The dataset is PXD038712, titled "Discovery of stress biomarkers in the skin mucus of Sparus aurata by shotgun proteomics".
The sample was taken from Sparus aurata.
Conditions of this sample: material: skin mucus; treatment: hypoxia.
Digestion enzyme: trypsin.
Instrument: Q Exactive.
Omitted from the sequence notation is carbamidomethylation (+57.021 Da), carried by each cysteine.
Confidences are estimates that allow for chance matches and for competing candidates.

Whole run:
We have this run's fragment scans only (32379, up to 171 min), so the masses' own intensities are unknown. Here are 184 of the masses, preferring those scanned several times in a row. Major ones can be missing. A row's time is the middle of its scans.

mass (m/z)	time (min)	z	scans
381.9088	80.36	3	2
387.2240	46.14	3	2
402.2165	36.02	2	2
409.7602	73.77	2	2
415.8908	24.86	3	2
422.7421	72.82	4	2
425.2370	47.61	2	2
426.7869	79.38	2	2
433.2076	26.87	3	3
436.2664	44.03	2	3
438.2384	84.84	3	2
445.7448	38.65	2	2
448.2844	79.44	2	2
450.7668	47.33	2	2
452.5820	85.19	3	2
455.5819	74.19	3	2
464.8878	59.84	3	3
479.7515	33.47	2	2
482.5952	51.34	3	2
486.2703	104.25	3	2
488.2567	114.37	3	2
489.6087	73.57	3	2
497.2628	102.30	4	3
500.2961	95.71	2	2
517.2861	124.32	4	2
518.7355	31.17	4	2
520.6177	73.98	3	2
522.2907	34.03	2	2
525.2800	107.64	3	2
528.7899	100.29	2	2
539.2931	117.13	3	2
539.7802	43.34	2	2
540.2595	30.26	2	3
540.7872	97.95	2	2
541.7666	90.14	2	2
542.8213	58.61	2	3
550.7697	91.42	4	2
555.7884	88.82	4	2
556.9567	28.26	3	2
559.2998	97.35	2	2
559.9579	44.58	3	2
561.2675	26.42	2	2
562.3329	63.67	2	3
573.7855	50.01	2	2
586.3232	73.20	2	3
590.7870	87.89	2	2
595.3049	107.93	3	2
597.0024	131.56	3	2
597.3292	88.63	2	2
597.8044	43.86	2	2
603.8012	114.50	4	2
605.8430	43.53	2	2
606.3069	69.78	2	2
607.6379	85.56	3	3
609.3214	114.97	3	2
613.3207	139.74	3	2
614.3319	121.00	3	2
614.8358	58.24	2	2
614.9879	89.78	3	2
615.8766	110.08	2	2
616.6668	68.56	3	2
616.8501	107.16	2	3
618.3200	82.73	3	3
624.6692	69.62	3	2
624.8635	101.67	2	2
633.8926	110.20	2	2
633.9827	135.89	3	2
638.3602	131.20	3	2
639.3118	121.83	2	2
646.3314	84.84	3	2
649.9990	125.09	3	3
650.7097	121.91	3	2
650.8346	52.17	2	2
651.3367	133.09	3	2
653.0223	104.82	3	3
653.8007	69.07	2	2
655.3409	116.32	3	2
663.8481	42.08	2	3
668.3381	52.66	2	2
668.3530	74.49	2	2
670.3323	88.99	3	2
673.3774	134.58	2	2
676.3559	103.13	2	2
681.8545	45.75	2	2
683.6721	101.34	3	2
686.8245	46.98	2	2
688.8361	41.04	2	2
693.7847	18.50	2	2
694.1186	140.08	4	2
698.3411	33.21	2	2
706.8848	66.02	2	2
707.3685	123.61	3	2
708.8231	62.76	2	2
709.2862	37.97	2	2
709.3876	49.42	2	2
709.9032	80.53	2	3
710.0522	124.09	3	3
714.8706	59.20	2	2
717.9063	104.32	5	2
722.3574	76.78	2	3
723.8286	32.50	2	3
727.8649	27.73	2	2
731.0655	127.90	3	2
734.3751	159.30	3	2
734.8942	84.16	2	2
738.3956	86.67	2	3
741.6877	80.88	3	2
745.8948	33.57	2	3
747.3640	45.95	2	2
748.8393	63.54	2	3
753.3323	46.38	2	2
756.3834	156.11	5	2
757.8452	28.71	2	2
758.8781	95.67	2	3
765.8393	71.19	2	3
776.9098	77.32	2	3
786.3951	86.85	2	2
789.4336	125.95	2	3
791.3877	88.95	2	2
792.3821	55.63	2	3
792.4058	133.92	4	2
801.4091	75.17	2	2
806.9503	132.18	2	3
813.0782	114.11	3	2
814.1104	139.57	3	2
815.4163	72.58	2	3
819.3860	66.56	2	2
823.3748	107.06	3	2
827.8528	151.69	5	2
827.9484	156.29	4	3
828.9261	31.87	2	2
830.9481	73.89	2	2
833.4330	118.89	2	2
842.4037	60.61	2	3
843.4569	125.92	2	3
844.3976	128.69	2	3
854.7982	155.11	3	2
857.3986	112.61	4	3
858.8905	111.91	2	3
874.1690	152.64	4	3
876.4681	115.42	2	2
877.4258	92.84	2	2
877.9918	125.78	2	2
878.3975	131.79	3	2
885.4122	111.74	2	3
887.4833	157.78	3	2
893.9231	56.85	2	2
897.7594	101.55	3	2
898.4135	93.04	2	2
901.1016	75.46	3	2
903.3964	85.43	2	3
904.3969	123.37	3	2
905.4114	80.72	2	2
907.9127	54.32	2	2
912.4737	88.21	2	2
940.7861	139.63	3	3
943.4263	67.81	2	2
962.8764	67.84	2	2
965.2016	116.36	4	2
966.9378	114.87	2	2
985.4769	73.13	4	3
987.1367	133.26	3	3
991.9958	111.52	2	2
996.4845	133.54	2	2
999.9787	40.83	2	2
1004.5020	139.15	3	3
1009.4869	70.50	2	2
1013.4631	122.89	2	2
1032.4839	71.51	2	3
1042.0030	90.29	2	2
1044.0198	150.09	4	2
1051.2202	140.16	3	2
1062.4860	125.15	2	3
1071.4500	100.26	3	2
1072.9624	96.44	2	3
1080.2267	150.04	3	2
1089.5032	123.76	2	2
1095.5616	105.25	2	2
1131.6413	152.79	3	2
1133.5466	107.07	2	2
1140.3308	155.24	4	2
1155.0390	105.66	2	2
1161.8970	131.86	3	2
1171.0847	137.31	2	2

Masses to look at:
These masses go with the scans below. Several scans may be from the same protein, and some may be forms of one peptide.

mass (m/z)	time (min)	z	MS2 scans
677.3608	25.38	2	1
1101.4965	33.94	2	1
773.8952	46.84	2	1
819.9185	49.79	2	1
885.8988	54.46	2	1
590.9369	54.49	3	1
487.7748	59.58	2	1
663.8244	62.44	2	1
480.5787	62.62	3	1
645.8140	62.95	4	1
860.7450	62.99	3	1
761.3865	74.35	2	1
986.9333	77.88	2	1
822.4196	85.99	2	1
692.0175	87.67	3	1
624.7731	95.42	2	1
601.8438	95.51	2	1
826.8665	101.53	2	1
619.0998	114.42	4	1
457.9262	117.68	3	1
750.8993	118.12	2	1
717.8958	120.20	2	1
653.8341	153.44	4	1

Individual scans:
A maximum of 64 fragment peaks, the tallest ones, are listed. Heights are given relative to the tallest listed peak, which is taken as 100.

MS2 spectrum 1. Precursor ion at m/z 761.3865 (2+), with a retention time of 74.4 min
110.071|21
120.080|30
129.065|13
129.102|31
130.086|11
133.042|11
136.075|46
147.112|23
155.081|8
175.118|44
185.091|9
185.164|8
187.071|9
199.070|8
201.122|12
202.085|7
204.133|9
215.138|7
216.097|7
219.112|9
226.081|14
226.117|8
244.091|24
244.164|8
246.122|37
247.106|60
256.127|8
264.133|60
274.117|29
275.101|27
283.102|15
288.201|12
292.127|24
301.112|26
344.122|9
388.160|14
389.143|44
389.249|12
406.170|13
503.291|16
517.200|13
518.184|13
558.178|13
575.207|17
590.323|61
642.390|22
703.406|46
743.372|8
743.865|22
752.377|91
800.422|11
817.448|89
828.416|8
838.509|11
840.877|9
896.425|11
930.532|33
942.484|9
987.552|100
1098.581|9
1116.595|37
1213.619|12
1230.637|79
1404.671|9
Top hit: QYNEGLNLSNTIR
Estimated probability: 0.99
Also possible: nothing close
Fragment matches: 175.118 y1, 288.201 y2, 389.249 y3, 503.291 y4, 590.323 y5, 703.406 y6, 817.448 y7, 930.532 y8, 987.552 y9, 1116.595 y10, 1230.637 y11, 292.127 b2, 406.170 b3, 800.422 y7-NH3, 1098.581 y10-H2O, 1213.619 y11-NH3, 274.117 b2-H2O, 275.101 b2-NH3, 388.160 b3-H2O, 389.143 b3-NH3, 517.200 b4-H2O, 518.184 b4-NH3, 575.207 b5-NH3, 264.133 a2, 752.377 prec-H2O^2, 187.071 int(EG), 201.122 int(LS), 215.138 int(TI), 216.097 int(NT), 226.081 int(NE-H2O), 244.091 int(NE), 283.102 int(NEG-H2O), 301.112 int(NEG), 136.075 imm Y

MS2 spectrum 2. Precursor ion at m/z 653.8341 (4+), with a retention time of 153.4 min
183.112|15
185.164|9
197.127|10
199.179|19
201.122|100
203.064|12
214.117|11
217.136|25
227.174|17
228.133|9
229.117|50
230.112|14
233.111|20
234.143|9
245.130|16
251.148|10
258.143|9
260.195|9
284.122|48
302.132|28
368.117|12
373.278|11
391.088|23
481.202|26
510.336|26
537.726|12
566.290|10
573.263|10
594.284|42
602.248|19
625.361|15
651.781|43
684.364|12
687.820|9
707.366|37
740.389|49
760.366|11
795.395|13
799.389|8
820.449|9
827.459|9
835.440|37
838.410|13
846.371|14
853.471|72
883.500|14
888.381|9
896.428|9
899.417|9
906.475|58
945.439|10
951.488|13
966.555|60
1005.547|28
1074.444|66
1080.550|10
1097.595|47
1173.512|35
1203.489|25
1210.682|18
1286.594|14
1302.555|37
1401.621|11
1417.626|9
Top hit: none found

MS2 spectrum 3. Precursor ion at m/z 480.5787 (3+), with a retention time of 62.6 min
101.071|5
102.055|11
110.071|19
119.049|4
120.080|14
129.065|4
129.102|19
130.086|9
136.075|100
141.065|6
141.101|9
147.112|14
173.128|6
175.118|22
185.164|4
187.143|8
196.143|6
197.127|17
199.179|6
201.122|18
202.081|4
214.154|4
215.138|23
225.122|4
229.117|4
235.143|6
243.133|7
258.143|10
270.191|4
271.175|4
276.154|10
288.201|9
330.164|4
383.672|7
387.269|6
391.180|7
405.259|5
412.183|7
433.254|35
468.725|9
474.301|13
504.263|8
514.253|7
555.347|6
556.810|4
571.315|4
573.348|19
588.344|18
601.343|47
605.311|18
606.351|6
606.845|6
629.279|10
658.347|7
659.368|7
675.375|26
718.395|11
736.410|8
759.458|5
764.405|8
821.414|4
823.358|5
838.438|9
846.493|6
Top hit: QLYVLGHDAMHR
Estimated probability: 0.99
Also possible: nothing close
Fragment matches: 175.118 y1, 514.253 y4, 629.279 y5, 383.672 y6^2, 823.358 y7, 412.183 y7^2, 468.725 y8^2, 225.122 b2-NH3, 101.071 a1, 214.154 a2, 110.071 imm H, 136.075 imm Y
Probable second peptide in the scan: RIYPAYSNSVLR (3+), giving 270.191 b2, 288.201 y2, 387.269 y3, 433.254 b3, 474.301 y4, 588.344 y5, 601.343 b5, 675.375 y6, 764.405 b6, 838.438 y7

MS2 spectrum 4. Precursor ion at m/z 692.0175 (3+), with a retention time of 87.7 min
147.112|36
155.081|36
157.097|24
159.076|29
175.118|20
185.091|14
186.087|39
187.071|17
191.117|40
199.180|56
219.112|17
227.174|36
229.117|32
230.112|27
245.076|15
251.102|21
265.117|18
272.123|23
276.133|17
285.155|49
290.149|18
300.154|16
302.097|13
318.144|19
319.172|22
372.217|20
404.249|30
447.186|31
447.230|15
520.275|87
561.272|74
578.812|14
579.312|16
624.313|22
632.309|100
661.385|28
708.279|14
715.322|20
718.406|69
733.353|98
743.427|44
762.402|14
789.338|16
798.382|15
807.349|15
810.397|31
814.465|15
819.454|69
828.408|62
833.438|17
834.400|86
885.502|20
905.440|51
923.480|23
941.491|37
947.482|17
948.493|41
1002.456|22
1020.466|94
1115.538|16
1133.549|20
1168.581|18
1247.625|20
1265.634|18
Top hit: LLTQADGEIIDATTANQGSR
Estimated probability: 0.99
Also possible: nothing close
Fragment matches: 175.118 y1, 319.172 y3, 447.230 y4, 561.272 y5, 632.309 y6, 733.353 y7, 834.400 y8, 905.440 y9, 1020.466 y10, 1133.549 y11, 227.174 b2, 828.408 b8, 941.491 b9, 1002.456 y10-H2O, 1115.538 y11-H2O, 810.397 b8-H2O, 923.480 b9-H2O, 199.180 a2, 159.076 int(AD-CO), 186.087 int(AN), 187.071 int(AD), 229.117 int(ID), 230.112 int(TQ), 300.154 int(GEI), 302.097 int(DGE)
Probable second peptide in the scan: AFGTDSEVPGYETGGTVSGIK (3+), giving 147.112 y1, 219.112 b2, 276.133 b3, 404.249 y4, 661.385 y7, 708.279 b7, 718.406 y8, 807.349 b8, 819.454 y9, 948.493 y10, 1168.581 y12, 1265.634 y13

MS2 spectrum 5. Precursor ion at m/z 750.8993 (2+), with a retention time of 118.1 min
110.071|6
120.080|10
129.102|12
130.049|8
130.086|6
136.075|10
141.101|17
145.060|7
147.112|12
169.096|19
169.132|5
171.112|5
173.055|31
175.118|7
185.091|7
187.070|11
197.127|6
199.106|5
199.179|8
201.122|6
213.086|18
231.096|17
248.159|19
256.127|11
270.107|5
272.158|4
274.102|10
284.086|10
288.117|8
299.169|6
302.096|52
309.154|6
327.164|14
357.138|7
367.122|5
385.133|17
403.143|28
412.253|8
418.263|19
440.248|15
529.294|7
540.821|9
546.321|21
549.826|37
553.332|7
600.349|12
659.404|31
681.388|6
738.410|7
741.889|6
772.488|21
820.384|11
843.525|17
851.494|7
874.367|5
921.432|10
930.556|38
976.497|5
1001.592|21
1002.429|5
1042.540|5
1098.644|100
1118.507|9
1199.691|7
Top hit: DGETPASAIIQGITK
Estimated probability: 0.99
Also possible: nothing close
Fragment matches: 147.112 y1, 248.159 y2, 418.263 y4, 546.321 y5, 659.404 y6, 772.488 y7, 843.525 y8, 930.556 y9, 1001.592 y10, 1098.644 y11, 549.826 y11^2, 1199.691 y12, 600.349 y12^2, 173.055 b2, 302.096 b3, 403.143 b4, 129.102 y1-H2O, 130.086 y1-NH3, 529.294 y5-NH3, 540.821 y11-H2O^2, 284.086 b3-H2O, 385.133 b4-H2O, 145.060 a2, 274.102 a3, 741.889 prec-H2O^2, 141.101 int(PA-CO), 169.096 int(PA), 171.112 int(GI), 187.070 int(GE), 199.106 int(TP), 213.086 int(ET-H2O), 231.096 int(ET), 256.127 int(PAS), 270.107 int(GET-H2O), 272.158 int(SAI), 288.117 int(GET), 299.169 int(IQG), 327.164 int(PASA), 412.253 int(IIQG), 440.248 int(PASAI), 553.332 int(PASAII)

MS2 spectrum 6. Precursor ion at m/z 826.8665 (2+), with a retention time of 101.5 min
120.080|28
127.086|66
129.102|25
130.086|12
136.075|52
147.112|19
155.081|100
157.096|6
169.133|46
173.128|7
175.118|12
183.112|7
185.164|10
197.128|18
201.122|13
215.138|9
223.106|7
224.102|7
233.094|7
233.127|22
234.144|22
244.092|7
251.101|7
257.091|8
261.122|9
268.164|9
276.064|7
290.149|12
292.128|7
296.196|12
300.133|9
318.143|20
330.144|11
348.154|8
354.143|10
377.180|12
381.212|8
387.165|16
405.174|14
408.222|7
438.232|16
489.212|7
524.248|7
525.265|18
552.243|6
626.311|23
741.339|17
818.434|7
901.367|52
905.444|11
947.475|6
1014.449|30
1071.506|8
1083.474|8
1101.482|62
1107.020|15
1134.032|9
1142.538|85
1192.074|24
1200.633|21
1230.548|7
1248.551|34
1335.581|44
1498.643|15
Top hit: GPYSFSICDTSGFSK
Estimated probability: 0.99
Also possible: nothing close
Fragment matches: 147.112 y1, 234.144 y2, 381.212 y3, 438.232 y4, 525.265 y5, 626.311 y6, 741.339 y7, 901.367 y8, 1014.449 y9, 1101.482 y10, 1248.551 y11, 1335.581 y12, 1498.643 y13, 155.081 b2, 318.143 b3, 405.174 b4, 552.243 b5, 129.102 y1-H2O, 130.086 y1-NH3, 1083.474 y10-H2O, 1230.548 y11-H2O, 300.133 b3-H2O, 387.165 b4-H2O, 127.086 a2, 290.149 a3, 377.180 a4, 524.248 a5, 173.128 int(SI-CO), 183.112 int(SI-H2O), 201.122 int(SI), 223.106 int(YS-CO), 233.127 int(PY-CO), 251.101 int(YS), 261.122 int(PY), 276.064 int(CD), 292.128 int(SGF), 330.144 int(PYS-H2O), 348.154 int(PYS), 120.080 imm F, 136.075 imm Y

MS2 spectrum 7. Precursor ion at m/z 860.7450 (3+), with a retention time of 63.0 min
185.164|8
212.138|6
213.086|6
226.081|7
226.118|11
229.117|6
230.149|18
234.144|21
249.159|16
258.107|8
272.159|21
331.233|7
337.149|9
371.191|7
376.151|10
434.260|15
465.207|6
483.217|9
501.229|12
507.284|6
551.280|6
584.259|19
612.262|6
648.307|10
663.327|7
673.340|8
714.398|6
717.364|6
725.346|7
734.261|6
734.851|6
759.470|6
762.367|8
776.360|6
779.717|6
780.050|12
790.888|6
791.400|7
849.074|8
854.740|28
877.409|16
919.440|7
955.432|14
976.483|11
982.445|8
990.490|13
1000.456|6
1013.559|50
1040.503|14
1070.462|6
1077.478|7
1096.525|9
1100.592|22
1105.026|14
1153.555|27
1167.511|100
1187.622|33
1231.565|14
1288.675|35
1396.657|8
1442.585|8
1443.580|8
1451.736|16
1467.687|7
Top hit: ENKEELQELATKPDYENDSLSK
Estimated probability: 0.99
Also possible: nothing close
Fragment matches: 234.144 y2, 434.260 y4, 663.327 y6, 955.432 y8, 1070.462 y9, 1167.511 y10, 584.259 y10^2, 648.307 y11^2, 1396.657 y12, 1467.687 y13, 790.888 y14^2, 919.440 y16^2, 1040.503 y18^2, 1105.026 y19^2, 779.717 y20^3, 501.229 b4, 1000.456 b8, 226.081 b2-H2O, 483.217 b4-H2O, 612.262 b5-H2O, 725.346 b6-H2O, 982.445 b8-H2O, 854.740 prec-H2O^3, 212.138 int(TK-H2O), 213.086 int(PD), 230.149 int(TK), 258.107 int(QE), 371.191 int(ELQ), 376.151 int(PDY), 734.261 int(PDYEND), 780.050 y20^3 isotope

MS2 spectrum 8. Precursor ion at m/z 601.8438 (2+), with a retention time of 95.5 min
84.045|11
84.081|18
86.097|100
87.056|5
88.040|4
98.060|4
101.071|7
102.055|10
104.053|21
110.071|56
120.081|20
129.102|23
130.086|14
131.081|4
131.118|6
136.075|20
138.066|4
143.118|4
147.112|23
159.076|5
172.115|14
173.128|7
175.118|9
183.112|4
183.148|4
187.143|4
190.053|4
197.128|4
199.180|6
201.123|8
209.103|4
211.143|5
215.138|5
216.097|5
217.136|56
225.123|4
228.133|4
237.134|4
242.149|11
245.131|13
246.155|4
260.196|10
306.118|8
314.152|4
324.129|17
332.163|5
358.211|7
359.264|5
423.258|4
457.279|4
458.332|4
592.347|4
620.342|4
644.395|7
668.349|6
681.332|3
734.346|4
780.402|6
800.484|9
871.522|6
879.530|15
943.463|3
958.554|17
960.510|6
Top hit: MLSAGVADVVLK
Estimated probability: 0.99
Also possible: nothing close
Fragment matches: 147.112 y1, 260.196 y2, 359.264 y3, 458.332 y4, 644.395 y6, 800.484 y8, 871.522 y9, 958.554 y10, 245.131 b2, 332.163 b3, 129.102 y1-H2O, 130.086 y1-NH3, 314.152 b3-H2O, 217.136 a2, 131.081 int(SA-CO), 159.076 int(SA), 173.128 int(LS-CO), 183.112 int(LS-H2O), 201.123 int(LS), 216.097 int(SAG), 228.133 int(AGV), 84.081 imm K-NH3, 86.097 imm L/I, 88.040 imm D, 104.053 imm M

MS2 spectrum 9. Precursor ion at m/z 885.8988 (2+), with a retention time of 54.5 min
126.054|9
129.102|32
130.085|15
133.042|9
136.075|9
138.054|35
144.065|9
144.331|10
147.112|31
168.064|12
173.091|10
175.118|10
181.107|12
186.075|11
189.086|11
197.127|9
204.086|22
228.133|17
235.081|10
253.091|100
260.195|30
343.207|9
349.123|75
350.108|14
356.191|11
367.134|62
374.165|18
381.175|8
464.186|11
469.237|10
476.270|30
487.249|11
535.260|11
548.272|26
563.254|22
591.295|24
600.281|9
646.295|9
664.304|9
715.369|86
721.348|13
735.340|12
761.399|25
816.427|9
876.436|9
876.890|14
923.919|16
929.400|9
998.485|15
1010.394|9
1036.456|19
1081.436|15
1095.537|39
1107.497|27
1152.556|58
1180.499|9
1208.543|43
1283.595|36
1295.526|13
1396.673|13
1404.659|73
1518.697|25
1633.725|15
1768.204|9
Top hit: HDNPVTACDAVDSELK
Estimated probability: 0.99
Also possible: nothing close
Fragment matches: 147.112 y1, 260.195 y2, 476.270 y4, 591.295 y5, 761.399 y7, 1036.456 y9, 1107.497 y10, 1208.543 y11, 1404.659 y13, 1518.697 y14, 1633.725 y15, 253.091 b2, 367.134 b3, 464.186 b4, 563.254 b5, 664.304 b6, 735.340 b7, 1010.394 b9, 1081.436 b10, 1180.499 b11, 1295.526 b12, 129.102 y1-H2O, 130.085 y1-NH3, 235.081 b2-H2O, 349.123 b3-H2O, 350.108 b3-NH3, 646.295 b6-H2O, 535.260 a5, 876.890 prec-H2O^2, 173.091 int(TA), 197.127 int(PV), 133.042 imm C(cam)

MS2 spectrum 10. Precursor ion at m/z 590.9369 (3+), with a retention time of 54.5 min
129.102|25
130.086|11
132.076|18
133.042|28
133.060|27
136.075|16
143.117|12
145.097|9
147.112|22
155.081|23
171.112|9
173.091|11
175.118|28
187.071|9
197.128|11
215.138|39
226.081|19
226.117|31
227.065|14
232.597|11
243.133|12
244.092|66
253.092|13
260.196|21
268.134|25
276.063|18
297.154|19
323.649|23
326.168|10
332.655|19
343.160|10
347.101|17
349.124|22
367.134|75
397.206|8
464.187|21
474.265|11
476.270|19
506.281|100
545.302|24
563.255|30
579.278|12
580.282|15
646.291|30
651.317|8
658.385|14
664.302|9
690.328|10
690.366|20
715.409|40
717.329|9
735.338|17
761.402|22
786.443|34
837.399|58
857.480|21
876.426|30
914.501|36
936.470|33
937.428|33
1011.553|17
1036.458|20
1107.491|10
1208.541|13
The same neutral mass as scan 9, in a different charge state and at about the same time. Recurring here: scan 9's b7, y1, y2, y4, y7, y9, y10 and y11.
Top hit: HDNPVTACDAVDSELK
Estimated probability: 0.99
Also possible: nothing close
Fragment matches: 147.112 y1, 260.196 y2, 476.270 y4, 690.366 y6, 761.402 y7, 876.426 y8, 1036.458 y9, 1107.491 y10, 1208.541 y11, 253.092 b2, 367.134 b3, 464.187 b4, 232.597 b4^2, 563.255 b5, 664.302 b6, 332.655 b6^2, 735.338 b7, 129.102 y1-H2O, 130.086 y1-NH3, 349.124 b3-H2O, 646.291 b6-H2O, 323.649 b6-H2O^2, 717.329 b7-H2O, 347.101 int(ACD), 133.042 imm C(cam)

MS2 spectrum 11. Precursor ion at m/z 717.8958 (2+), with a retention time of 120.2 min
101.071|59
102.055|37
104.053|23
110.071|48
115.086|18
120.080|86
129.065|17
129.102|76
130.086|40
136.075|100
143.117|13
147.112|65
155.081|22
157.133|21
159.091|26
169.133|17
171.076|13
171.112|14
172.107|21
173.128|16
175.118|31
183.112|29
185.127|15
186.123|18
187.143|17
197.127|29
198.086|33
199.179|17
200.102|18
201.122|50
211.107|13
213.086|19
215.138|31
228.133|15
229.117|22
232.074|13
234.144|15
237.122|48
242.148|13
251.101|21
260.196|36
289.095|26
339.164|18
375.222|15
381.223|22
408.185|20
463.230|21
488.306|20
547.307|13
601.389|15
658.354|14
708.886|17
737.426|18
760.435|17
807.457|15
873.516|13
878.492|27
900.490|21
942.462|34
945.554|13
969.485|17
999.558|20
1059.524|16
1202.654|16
Top hit: EVQSLAFIDVVSK
Estimated probability: 0.99
Also possible: nothing close
Fragment matches: 147.112 y1, 234.144 y2, 547.307 y5, 807.457 y7, 878.492 y8, 229.117 b2, 129.102 y1-H2O, 130.086 y1-NH3, 211.107 b2-H2O, 339.164 b3-H2O, 102.055 a1, 201.122 a2, 708.886 prec-H2O^2, 101.071 imm Q, 120.080 imm F
Probable second peptide in the scan: LRLPAGEYVIVPSTFEPHK (3+), giving 381.223 y3, 737.426 b7, 900.490 b8, 942.462 y8, 999.558 b9

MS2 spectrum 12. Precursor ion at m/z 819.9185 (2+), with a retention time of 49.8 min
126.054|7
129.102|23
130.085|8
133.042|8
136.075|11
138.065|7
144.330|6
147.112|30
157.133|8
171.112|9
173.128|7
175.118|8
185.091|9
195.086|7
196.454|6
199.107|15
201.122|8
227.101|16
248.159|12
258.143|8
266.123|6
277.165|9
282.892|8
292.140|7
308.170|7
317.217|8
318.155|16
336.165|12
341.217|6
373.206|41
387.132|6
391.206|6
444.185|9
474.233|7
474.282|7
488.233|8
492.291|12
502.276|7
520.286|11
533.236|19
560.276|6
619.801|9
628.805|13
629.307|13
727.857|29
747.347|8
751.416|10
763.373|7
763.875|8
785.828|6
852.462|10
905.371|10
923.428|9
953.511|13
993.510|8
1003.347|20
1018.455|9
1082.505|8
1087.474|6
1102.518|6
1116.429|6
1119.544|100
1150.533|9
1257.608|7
Top hit: LAPTHPVYNICPEK
Estimated probability: 0.99
Also possible: nothing close
Fragment matches: 147.112 y1, 373.206 y3, 533.236 y4, 923.428 y7, 1119.544 y9, 560.276 y9^2, 628.805 y10^2, 727.857 y12^2, 763.373 y13^2, 520.286 b5, 993.510 b9, 129.102 y1-H2O, 130.085 y1-NH3, 258.143 y2-H2O, 1102.518 y9-NH3, 619.801 y10-H2O^2, 502.276 b5-H2O, 157.133 a2, 492.291 a5, 171.112 int(PT-CO), 199.107 int(PT), 227.101 int(PE), 318.155 int(PTH-H2O), 336.165 int(PTH), 387.132 int(CPE), 474.233 int(PVYN), 747.347 int(PVYNIC), 133.042 imm C(cam), 136.075 imm Y, 629.307 y10^2 isotope, 763.875 y13^2 isotope

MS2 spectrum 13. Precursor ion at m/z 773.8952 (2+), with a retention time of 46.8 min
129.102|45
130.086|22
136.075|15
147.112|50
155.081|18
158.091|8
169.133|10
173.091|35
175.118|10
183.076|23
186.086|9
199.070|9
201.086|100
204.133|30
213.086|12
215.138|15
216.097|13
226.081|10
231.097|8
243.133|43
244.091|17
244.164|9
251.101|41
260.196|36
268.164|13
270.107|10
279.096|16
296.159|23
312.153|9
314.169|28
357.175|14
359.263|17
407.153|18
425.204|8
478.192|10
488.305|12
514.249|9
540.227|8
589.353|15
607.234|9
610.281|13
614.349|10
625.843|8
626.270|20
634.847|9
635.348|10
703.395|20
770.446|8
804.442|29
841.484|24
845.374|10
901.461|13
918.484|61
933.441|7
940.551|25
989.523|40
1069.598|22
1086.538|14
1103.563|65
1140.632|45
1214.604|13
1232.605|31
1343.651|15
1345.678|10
Top hit: DYQAEVARPALEGK
Estimated probability: 0.99
Also possible: nothing close
Fragment matches: 147.112 y1, 204.133 y2, 614.349 y6, 770.446 y7, 841.484 y8, 940.551 y9, 1069.598 y10, 1140.632 y11, 634.847 y12^2, 279.096 b2, 407.153 b3, 478.192 b4, 607.234 b5, 933.441 b8, 1214.604 b11, 1343.651 b12, 129.102 y1-H2O, 130.086 y1-NH3, 625.843 y12-H2O^2, 251.101 a2, 136.075 imm Y, 635.348 y12^2 isotope
Probable second peptide in the scan: EALENANTNTEVLK (2+), giving 201.086 b2, 260.196 y2, 314.169 b3, 359.263 y3, 488.305 y4, 589.353 y5, 703.395 y6, 804.442 y7, 918.484 y8, 989.523 y9, 1103.563 y10, 1232.605 y11

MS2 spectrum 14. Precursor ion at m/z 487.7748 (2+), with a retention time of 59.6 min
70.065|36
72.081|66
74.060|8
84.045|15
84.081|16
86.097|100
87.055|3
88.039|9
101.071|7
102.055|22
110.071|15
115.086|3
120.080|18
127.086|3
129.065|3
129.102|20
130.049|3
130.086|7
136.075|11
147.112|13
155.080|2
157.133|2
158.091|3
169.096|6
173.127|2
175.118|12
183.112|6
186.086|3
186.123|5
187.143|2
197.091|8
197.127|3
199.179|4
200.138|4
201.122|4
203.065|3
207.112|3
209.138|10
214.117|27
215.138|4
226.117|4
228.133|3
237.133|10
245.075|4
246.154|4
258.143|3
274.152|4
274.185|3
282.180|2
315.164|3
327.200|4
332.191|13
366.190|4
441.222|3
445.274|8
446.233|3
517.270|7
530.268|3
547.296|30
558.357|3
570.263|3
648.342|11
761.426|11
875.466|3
Top hit: VNLTPQFR
Estimated probability: 0.99
Also possible: nothing close
Fragment matches: 175.118 y1, 547.296 y4, 274.152 y4^2, 648.342 y5, 761.426 y6, 875.466 y7, 214.117 b2, 327.200 b3, 158.091 y1-NH3, 530.268 y4-NH3, 197.091 b2-NH3, 186.123 a2, 187.143 int(LT-CO), 197.127 int(LT-H2O), 200.138 int(NL-CO), 215.138 int(LT), 226.117 int(PQ), 228.133 int(NL), 70.065 imm P, 72.081 imm V, 74.060 imm T, 84.045 imm Q-NH3, 86.097 imm L/I, 87.055 imm N, 101.071 imm Q, 120.080 imm F

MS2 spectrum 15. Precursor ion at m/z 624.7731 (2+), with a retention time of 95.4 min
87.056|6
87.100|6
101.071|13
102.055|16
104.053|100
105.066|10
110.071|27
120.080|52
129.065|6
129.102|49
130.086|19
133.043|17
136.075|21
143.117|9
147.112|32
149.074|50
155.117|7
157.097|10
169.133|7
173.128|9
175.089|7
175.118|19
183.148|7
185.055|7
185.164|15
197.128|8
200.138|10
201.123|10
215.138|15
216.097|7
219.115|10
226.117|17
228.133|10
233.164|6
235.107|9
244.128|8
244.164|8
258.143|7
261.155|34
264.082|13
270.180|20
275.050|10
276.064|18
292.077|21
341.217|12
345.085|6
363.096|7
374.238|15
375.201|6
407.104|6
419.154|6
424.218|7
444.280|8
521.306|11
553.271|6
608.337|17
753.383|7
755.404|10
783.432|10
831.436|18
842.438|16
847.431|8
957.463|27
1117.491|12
Top hit: MCDSFSFLNK
Estimated probability: 0.99
Also possible: nothing close
Fragment matches: 147.112 y1, 261.155 y2, 374.238 y3, 521.306 y4, 608.337 y5, 755.404 y6, 842.438 y7, 957.463 y8, 1117.491 y9, 292.077 b2, 407.104 b3, 129.102 y1-H2O, 130.086 y1-NH3, 244.128 y2-NH3, 264.082 a2, 200.138 int(LN-CO), 228.133 int(LN), 235.107 int(SF), 276.064 int(CD), 345.085 int(CDS-H2O), 363.096 int(CDS), 375.201 int(FLN), 87.056 imm N, 104.053 imm M, 120.080 imm F, 133.043 imm C(cam)

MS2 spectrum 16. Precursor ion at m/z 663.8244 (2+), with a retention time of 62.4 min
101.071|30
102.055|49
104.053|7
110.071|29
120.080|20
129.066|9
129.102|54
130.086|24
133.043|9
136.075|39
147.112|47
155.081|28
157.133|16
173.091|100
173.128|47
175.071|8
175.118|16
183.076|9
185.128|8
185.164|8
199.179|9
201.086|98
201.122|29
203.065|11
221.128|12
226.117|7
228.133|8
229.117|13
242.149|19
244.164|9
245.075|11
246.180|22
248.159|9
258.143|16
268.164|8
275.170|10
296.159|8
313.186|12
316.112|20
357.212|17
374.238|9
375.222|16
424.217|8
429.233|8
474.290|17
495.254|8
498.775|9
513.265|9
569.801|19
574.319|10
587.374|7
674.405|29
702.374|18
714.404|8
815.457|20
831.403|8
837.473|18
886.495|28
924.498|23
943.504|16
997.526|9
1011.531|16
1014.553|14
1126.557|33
Top hit: AEDSSYSLVEVK
Estimated probability: 0.99
Also possible: nothing close
Fragment matches: 147.112 y1, 246.180 y2, 375.222 y3, 474.290 y4, 587.374 y5, 674.405 y6, 837.473 y7, 924.498 y8, 1011.531 y9, 1126.557 y10, 201.086 b2, 316.112 b3, 129.102 y1-H2O, 130.086 y1-NH3, 357.212 y3-H2O, 183.076 b2-H2O, 173.091 a2, 173.128 int(SL-CO), 175.071 int(SS), 201.122 int(SL), 203.065 int(DS), 229.117 int(VE), 245.075 int(ED), 429.233 int(SLVE), 102.055 imm E, 136.075 imm Y

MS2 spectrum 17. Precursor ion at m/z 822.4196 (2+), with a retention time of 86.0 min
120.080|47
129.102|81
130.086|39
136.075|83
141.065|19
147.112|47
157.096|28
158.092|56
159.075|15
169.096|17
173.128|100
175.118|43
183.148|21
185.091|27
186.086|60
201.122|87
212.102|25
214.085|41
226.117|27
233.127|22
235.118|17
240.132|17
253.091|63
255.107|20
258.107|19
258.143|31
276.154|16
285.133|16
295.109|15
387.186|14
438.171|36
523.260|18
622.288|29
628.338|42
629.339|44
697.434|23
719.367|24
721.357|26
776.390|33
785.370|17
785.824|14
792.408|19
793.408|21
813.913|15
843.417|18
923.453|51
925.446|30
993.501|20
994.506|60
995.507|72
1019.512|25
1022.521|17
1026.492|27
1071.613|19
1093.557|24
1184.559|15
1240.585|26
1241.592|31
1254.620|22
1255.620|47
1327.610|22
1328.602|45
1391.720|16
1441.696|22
Top hit: HDGQIAVFGPAFQEK
Estimated probability: 0.90
Also possible: nothing close
Fragment matches: 147.112 y1, 276.154 y2, 719.367 y6, 776.390 y7, 923.453 y8, 1022.521 y9, 1391.720 y13, 253.091 b2, 438.171 b4, 622.288 b6, 721.357 b7, 925.446 b9, 129.102 y1-H2O, 130.086 y1-NH3, 258.143 y2-H2O, 387.186 y3-NH3, 226.117 int(GPA), 120.080 imm F

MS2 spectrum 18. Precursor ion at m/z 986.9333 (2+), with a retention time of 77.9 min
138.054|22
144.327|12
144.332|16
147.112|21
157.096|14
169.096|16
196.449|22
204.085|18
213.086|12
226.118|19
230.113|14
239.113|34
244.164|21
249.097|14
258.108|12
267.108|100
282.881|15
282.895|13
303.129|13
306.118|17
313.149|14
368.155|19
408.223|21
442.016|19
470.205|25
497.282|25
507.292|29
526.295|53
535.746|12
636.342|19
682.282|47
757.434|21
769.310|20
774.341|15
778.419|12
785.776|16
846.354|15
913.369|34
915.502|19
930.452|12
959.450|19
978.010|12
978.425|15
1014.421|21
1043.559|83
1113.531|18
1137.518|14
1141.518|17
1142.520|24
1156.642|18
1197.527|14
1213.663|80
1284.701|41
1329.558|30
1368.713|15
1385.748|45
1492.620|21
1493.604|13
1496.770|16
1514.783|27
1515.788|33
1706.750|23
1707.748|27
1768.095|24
Top hit: HETLYSDLTGSSPDCYK
Estimated probability: 0.99
Also possible: nothing close
Fragment matches: 147.112 y1, 470.205 y3, 682.282 y5, 769.310 y6, 913.369 y8, 1014.421 y9, 1329.558 y12, 1492.620 y13, 1706.750 y15, 267.108 b2, 368.155 b3, 846.354 b7, 959.450 b8, 249.097 b2-H2O, 239.113 a2, 978.425 prec-NH3^2, 1707.748 y15 isotope
Probable second peptide in the scan: GVSSQETAGIGASAHLVNFK (2+), giving 157.096 b2, 408.223 y3, 507.292 y4, 757.434 y6, 915.502 y8, 930.452 b10, 1043.559 y10, 1156.642 y11, 1213.663 y12, 1284.701 y13, 1385.748 y14, 1514.783 y15

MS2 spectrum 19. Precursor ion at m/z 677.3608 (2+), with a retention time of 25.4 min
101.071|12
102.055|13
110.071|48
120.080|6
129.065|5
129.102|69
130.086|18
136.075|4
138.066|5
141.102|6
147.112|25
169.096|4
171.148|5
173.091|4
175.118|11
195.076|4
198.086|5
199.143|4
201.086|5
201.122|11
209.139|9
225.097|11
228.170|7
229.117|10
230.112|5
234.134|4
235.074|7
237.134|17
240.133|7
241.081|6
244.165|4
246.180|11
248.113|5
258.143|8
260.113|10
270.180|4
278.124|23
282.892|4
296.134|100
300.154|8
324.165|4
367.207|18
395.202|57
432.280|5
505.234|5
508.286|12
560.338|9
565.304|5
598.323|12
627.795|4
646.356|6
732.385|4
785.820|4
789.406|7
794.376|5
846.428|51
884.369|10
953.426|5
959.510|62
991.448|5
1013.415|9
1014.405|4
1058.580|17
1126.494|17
Top hit: ASHVIGGGDQSVVK
Estimated probability: 0.99
Also possible: nothing close
Fragment matches: 147.112 y1, 246.180 y2, 432.280 y4, 560.338 y5, 732.385 y7, 789.406 y8, 846.428 y9, 959.510 y10, 1058.580 y11, 598.323 y12^2, 296.134 b3, 395.202 b4, 508.286 b5, 565.304 b6, 794.376 b9, 505.234 b11^2, 129.102 y1-H2O, 130.086 y1-NH3, 228.170 y2-H2O, 278.124 b3-H2O, 991.448 b11-H2O, 367.207 a4, 171.148 int(VV-CO), 199.143 int(VV), 209.139 int(HV-CO), 225.097 int(SH), 237.134 int(HV), 270.180 int(VIG), 324.165 int(SHV), 101.071 imm Q, 110.071 imm H

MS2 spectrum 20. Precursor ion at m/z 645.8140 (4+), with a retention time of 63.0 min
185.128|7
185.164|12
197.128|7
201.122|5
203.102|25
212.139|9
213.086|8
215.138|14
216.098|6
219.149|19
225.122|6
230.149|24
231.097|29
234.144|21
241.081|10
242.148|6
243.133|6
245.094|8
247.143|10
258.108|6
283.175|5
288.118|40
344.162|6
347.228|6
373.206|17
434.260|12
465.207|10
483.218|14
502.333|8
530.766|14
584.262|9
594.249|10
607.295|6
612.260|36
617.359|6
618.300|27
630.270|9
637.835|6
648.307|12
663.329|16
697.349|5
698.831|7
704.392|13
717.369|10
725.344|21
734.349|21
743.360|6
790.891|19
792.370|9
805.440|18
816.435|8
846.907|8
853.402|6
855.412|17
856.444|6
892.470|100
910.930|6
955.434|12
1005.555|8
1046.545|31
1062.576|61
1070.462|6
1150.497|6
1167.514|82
Same neutral mass as scan 7, at another charge and at about the same time. Shared peaks include scan 7's y4, y6, y8, y9, y10, y10^2, y11^2 and y14^2.
Top hit: ENKEELQELATKPDYENDSLSK
Estimated probability: 0.99
Also possible: nothing close
Fragment matches: 234.144 y2, 347.228 y3, 434.260 y4, 663.329 y6, 792.370 y7, 955.434 y8, 1070.462 y9, 1167.514 y10, 584.262 y10^2, 648.307 y11^2, 698.831 y12^2, 734.349 y13^2, 790.891 y14^2, 855.412 y15^2, 630.270 b5, 743.360 b6, 846.907 y15-NH3^2, 910.930 y16-NH3^2, 483.218 b4-H2O, 612.260 b5-H2O, 725.344 b6-H2O, 853.402 b7-H2O, 216.098 a2

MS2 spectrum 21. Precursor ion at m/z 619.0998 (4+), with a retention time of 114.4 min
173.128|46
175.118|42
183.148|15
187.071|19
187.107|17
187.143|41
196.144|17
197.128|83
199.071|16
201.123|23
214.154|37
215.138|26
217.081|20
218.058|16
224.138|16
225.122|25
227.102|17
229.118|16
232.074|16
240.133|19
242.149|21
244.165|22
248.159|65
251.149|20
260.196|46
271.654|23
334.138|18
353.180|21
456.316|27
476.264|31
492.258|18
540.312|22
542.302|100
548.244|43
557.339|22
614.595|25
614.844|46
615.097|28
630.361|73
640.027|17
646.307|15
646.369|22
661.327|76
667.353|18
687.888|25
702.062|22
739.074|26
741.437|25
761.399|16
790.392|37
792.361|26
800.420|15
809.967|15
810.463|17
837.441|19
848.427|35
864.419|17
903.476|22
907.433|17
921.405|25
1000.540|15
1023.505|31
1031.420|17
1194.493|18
Top hit: QLQSVEGLHAIVVTDRDGVPVIK
Estimated probability: 0.90
Also possible: nothing close
Fragment matches: 260.196 y2, 456.316 y4, 741.437 y14^2, 809.967 y15^2, 540.312 y15^3, 640.027 y18^3, 702.062 y20^3, 242.149 b2, 687.888 b13^2, 224.138 b2-H2O, 225.122 b2-NH3, 353.180 b3-NH3, 837.441 b8-H2O, 214.154 a2, 614.595 prec-H2O^4, 614.844 prec-NH3^4, 615.097 prec-NH3^4 isotope, 810.463 y15^2 isotope

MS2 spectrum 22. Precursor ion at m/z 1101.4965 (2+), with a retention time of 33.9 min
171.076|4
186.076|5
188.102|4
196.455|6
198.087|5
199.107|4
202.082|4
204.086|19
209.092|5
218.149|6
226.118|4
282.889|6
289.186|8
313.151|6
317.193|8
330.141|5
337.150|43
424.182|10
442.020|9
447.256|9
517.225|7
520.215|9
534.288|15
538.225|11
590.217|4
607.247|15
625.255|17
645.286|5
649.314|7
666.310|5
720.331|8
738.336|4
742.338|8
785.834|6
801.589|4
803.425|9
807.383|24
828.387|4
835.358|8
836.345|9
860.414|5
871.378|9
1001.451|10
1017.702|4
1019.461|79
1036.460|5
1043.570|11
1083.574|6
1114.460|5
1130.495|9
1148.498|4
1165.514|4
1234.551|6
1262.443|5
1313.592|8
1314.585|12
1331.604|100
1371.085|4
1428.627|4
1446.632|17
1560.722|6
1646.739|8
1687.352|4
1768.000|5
Top hit: EPQSNSLDPSQPDGTDSGTAAK
Estimated probability: 0.99
Also possible: nothing close
Fragment matches: 218.149 y2, 289.186 y3, 447.256 y5, 534.288 y6, 649.314 y7, 807.383 y9, 1019.461 y11, 1234.551 y13, 1331.604 y14, 666.310 y14^2, 1446.632 y15, 1646.739 y17, 871.378 b8, 1001.451 y11-H2O, 1130.495 y12-NH3, 1313.592 y14-H2O, 1314.585 y14-NH3, 1428.627 y15-H2O, 209.092 b2-H2O, 337.150 b3-H2O, 424.182 b4-H2O, 538.225 b5-H2O, 625.255 b6-H2O, 738.336 b7-H2O, 1165.514 b11-H2O, 199.107 a2, 202.082 int(SN), 226.118 int(PQ), 313.151 int(PQS), 330.141 int(QSN)

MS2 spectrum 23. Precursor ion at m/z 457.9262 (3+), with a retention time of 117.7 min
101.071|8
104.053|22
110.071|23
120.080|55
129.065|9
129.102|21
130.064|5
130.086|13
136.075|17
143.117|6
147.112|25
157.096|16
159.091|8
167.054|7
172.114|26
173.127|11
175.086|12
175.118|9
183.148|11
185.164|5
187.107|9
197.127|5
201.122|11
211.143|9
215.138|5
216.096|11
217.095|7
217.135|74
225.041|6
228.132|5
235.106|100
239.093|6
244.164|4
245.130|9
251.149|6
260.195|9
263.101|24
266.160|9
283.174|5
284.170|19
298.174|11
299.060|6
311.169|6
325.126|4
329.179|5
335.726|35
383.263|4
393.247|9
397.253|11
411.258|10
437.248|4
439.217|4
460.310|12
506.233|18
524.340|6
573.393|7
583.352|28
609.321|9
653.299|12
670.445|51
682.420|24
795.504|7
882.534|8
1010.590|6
Top hit: DFVGASLVSVLHK
Estimated probability: 0.99
Also possible: nothing close
Fragment matches: 147.112 y1, 284.170 y2, 397.253 y3, 583.352 y5, 682.420 y6, 795.504 y7, 882.534 y8, 1010.590 y10, 263.101 b2, 129.102 y1-H2O, 130.086 y1-NH3, 266.160 y2-H2O, 283.174 y5-H2O^2, 235.106 a2, 216.096 int(GAS), 228.132 int(VGA), 329.179 int(GASL), 437.248 int(SVLH), 110.071 imm H, 120.080 imm F

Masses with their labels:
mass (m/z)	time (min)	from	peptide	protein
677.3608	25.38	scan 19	ASHVIGGGDQSVVK	IFIH1
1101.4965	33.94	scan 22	EPQSNSLDPSQPDGTDSGTAAK	IFIH1
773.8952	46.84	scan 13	DYQAEVARPALEGK	IFIH1
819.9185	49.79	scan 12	LAPTHPVYNICPEK	FNTB
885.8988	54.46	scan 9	HDNPVTACDAVDSELK	CASP6
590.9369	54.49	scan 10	HDNPVTACDAVDSELK	CASP6
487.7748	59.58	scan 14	VNLTPQFR	IFIH1
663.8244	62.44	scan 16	AEDSSYSLVEVK	IFIH1
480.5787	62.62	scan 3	QLYVLGHDAMHR	uba7
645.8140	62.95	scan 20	ENKEELQELATKPDYENDSLSK	IFIH1
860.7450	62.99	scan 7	ENKEELQELATKPDYENDSLSK	IFIH1
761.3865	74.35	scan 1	QYNEGLNLSNTIR	IFIH1
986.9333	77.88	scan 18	HETLYSDLTGSSPDCYK	IFIH1
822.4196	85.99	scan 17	HDGQIAVFGPAFQEK	uba7
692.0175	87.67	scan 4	LLTQADGEIIDATTANQGSR	IFIH1
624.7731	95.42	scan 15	MCDSFSFLNK	IFIH1
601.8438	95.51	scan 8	MLSAGVADVVLK	RAP1GDS1
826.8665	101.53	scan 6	GPYSFSICDTSGFSK	uba7
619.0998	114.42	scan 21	QLQSVEGLHAIVVTDRDGVPVIK	LAMTOR3
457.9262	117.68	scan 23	DFVGASLVSVLHK	RAP1GDS1
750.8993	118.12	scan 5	DGETPASAIIQGITK	uba7
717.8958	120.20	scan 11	EVQSLAFIDVVSK	RAP1GDS1
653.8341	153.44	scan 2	not assigned	-

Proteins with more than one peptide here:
- Scans 1, 4, 7, 13, 14, 15, 16, 18, 19, 20 and 22: 10 peptides of RNA helicase (IFIH1, A0A671Y2L6). These scans cover residues 138-157, 187-203, 252-273, 284-297, 575-597, 630-651, 698-711, 772-783 and 877-884 of its 979 residues.
- Scans 3, 5, 6 and 17: 4 peptides of E1 ubiquitin-activating enzyme (uba7, A0A671XK77). These scans cover residues 12-23, 166-180, 225-239 and 402-416 of its 1012 residues.
- Scans 8, 11 and 23: 3 peptides of Rap1 GTPase-GDP dissociation stimulator 1 (RAP1GDS1, A0A671UIR1). These scans cover residues 398-409, 528-540 and 571-583 of its 607 residues.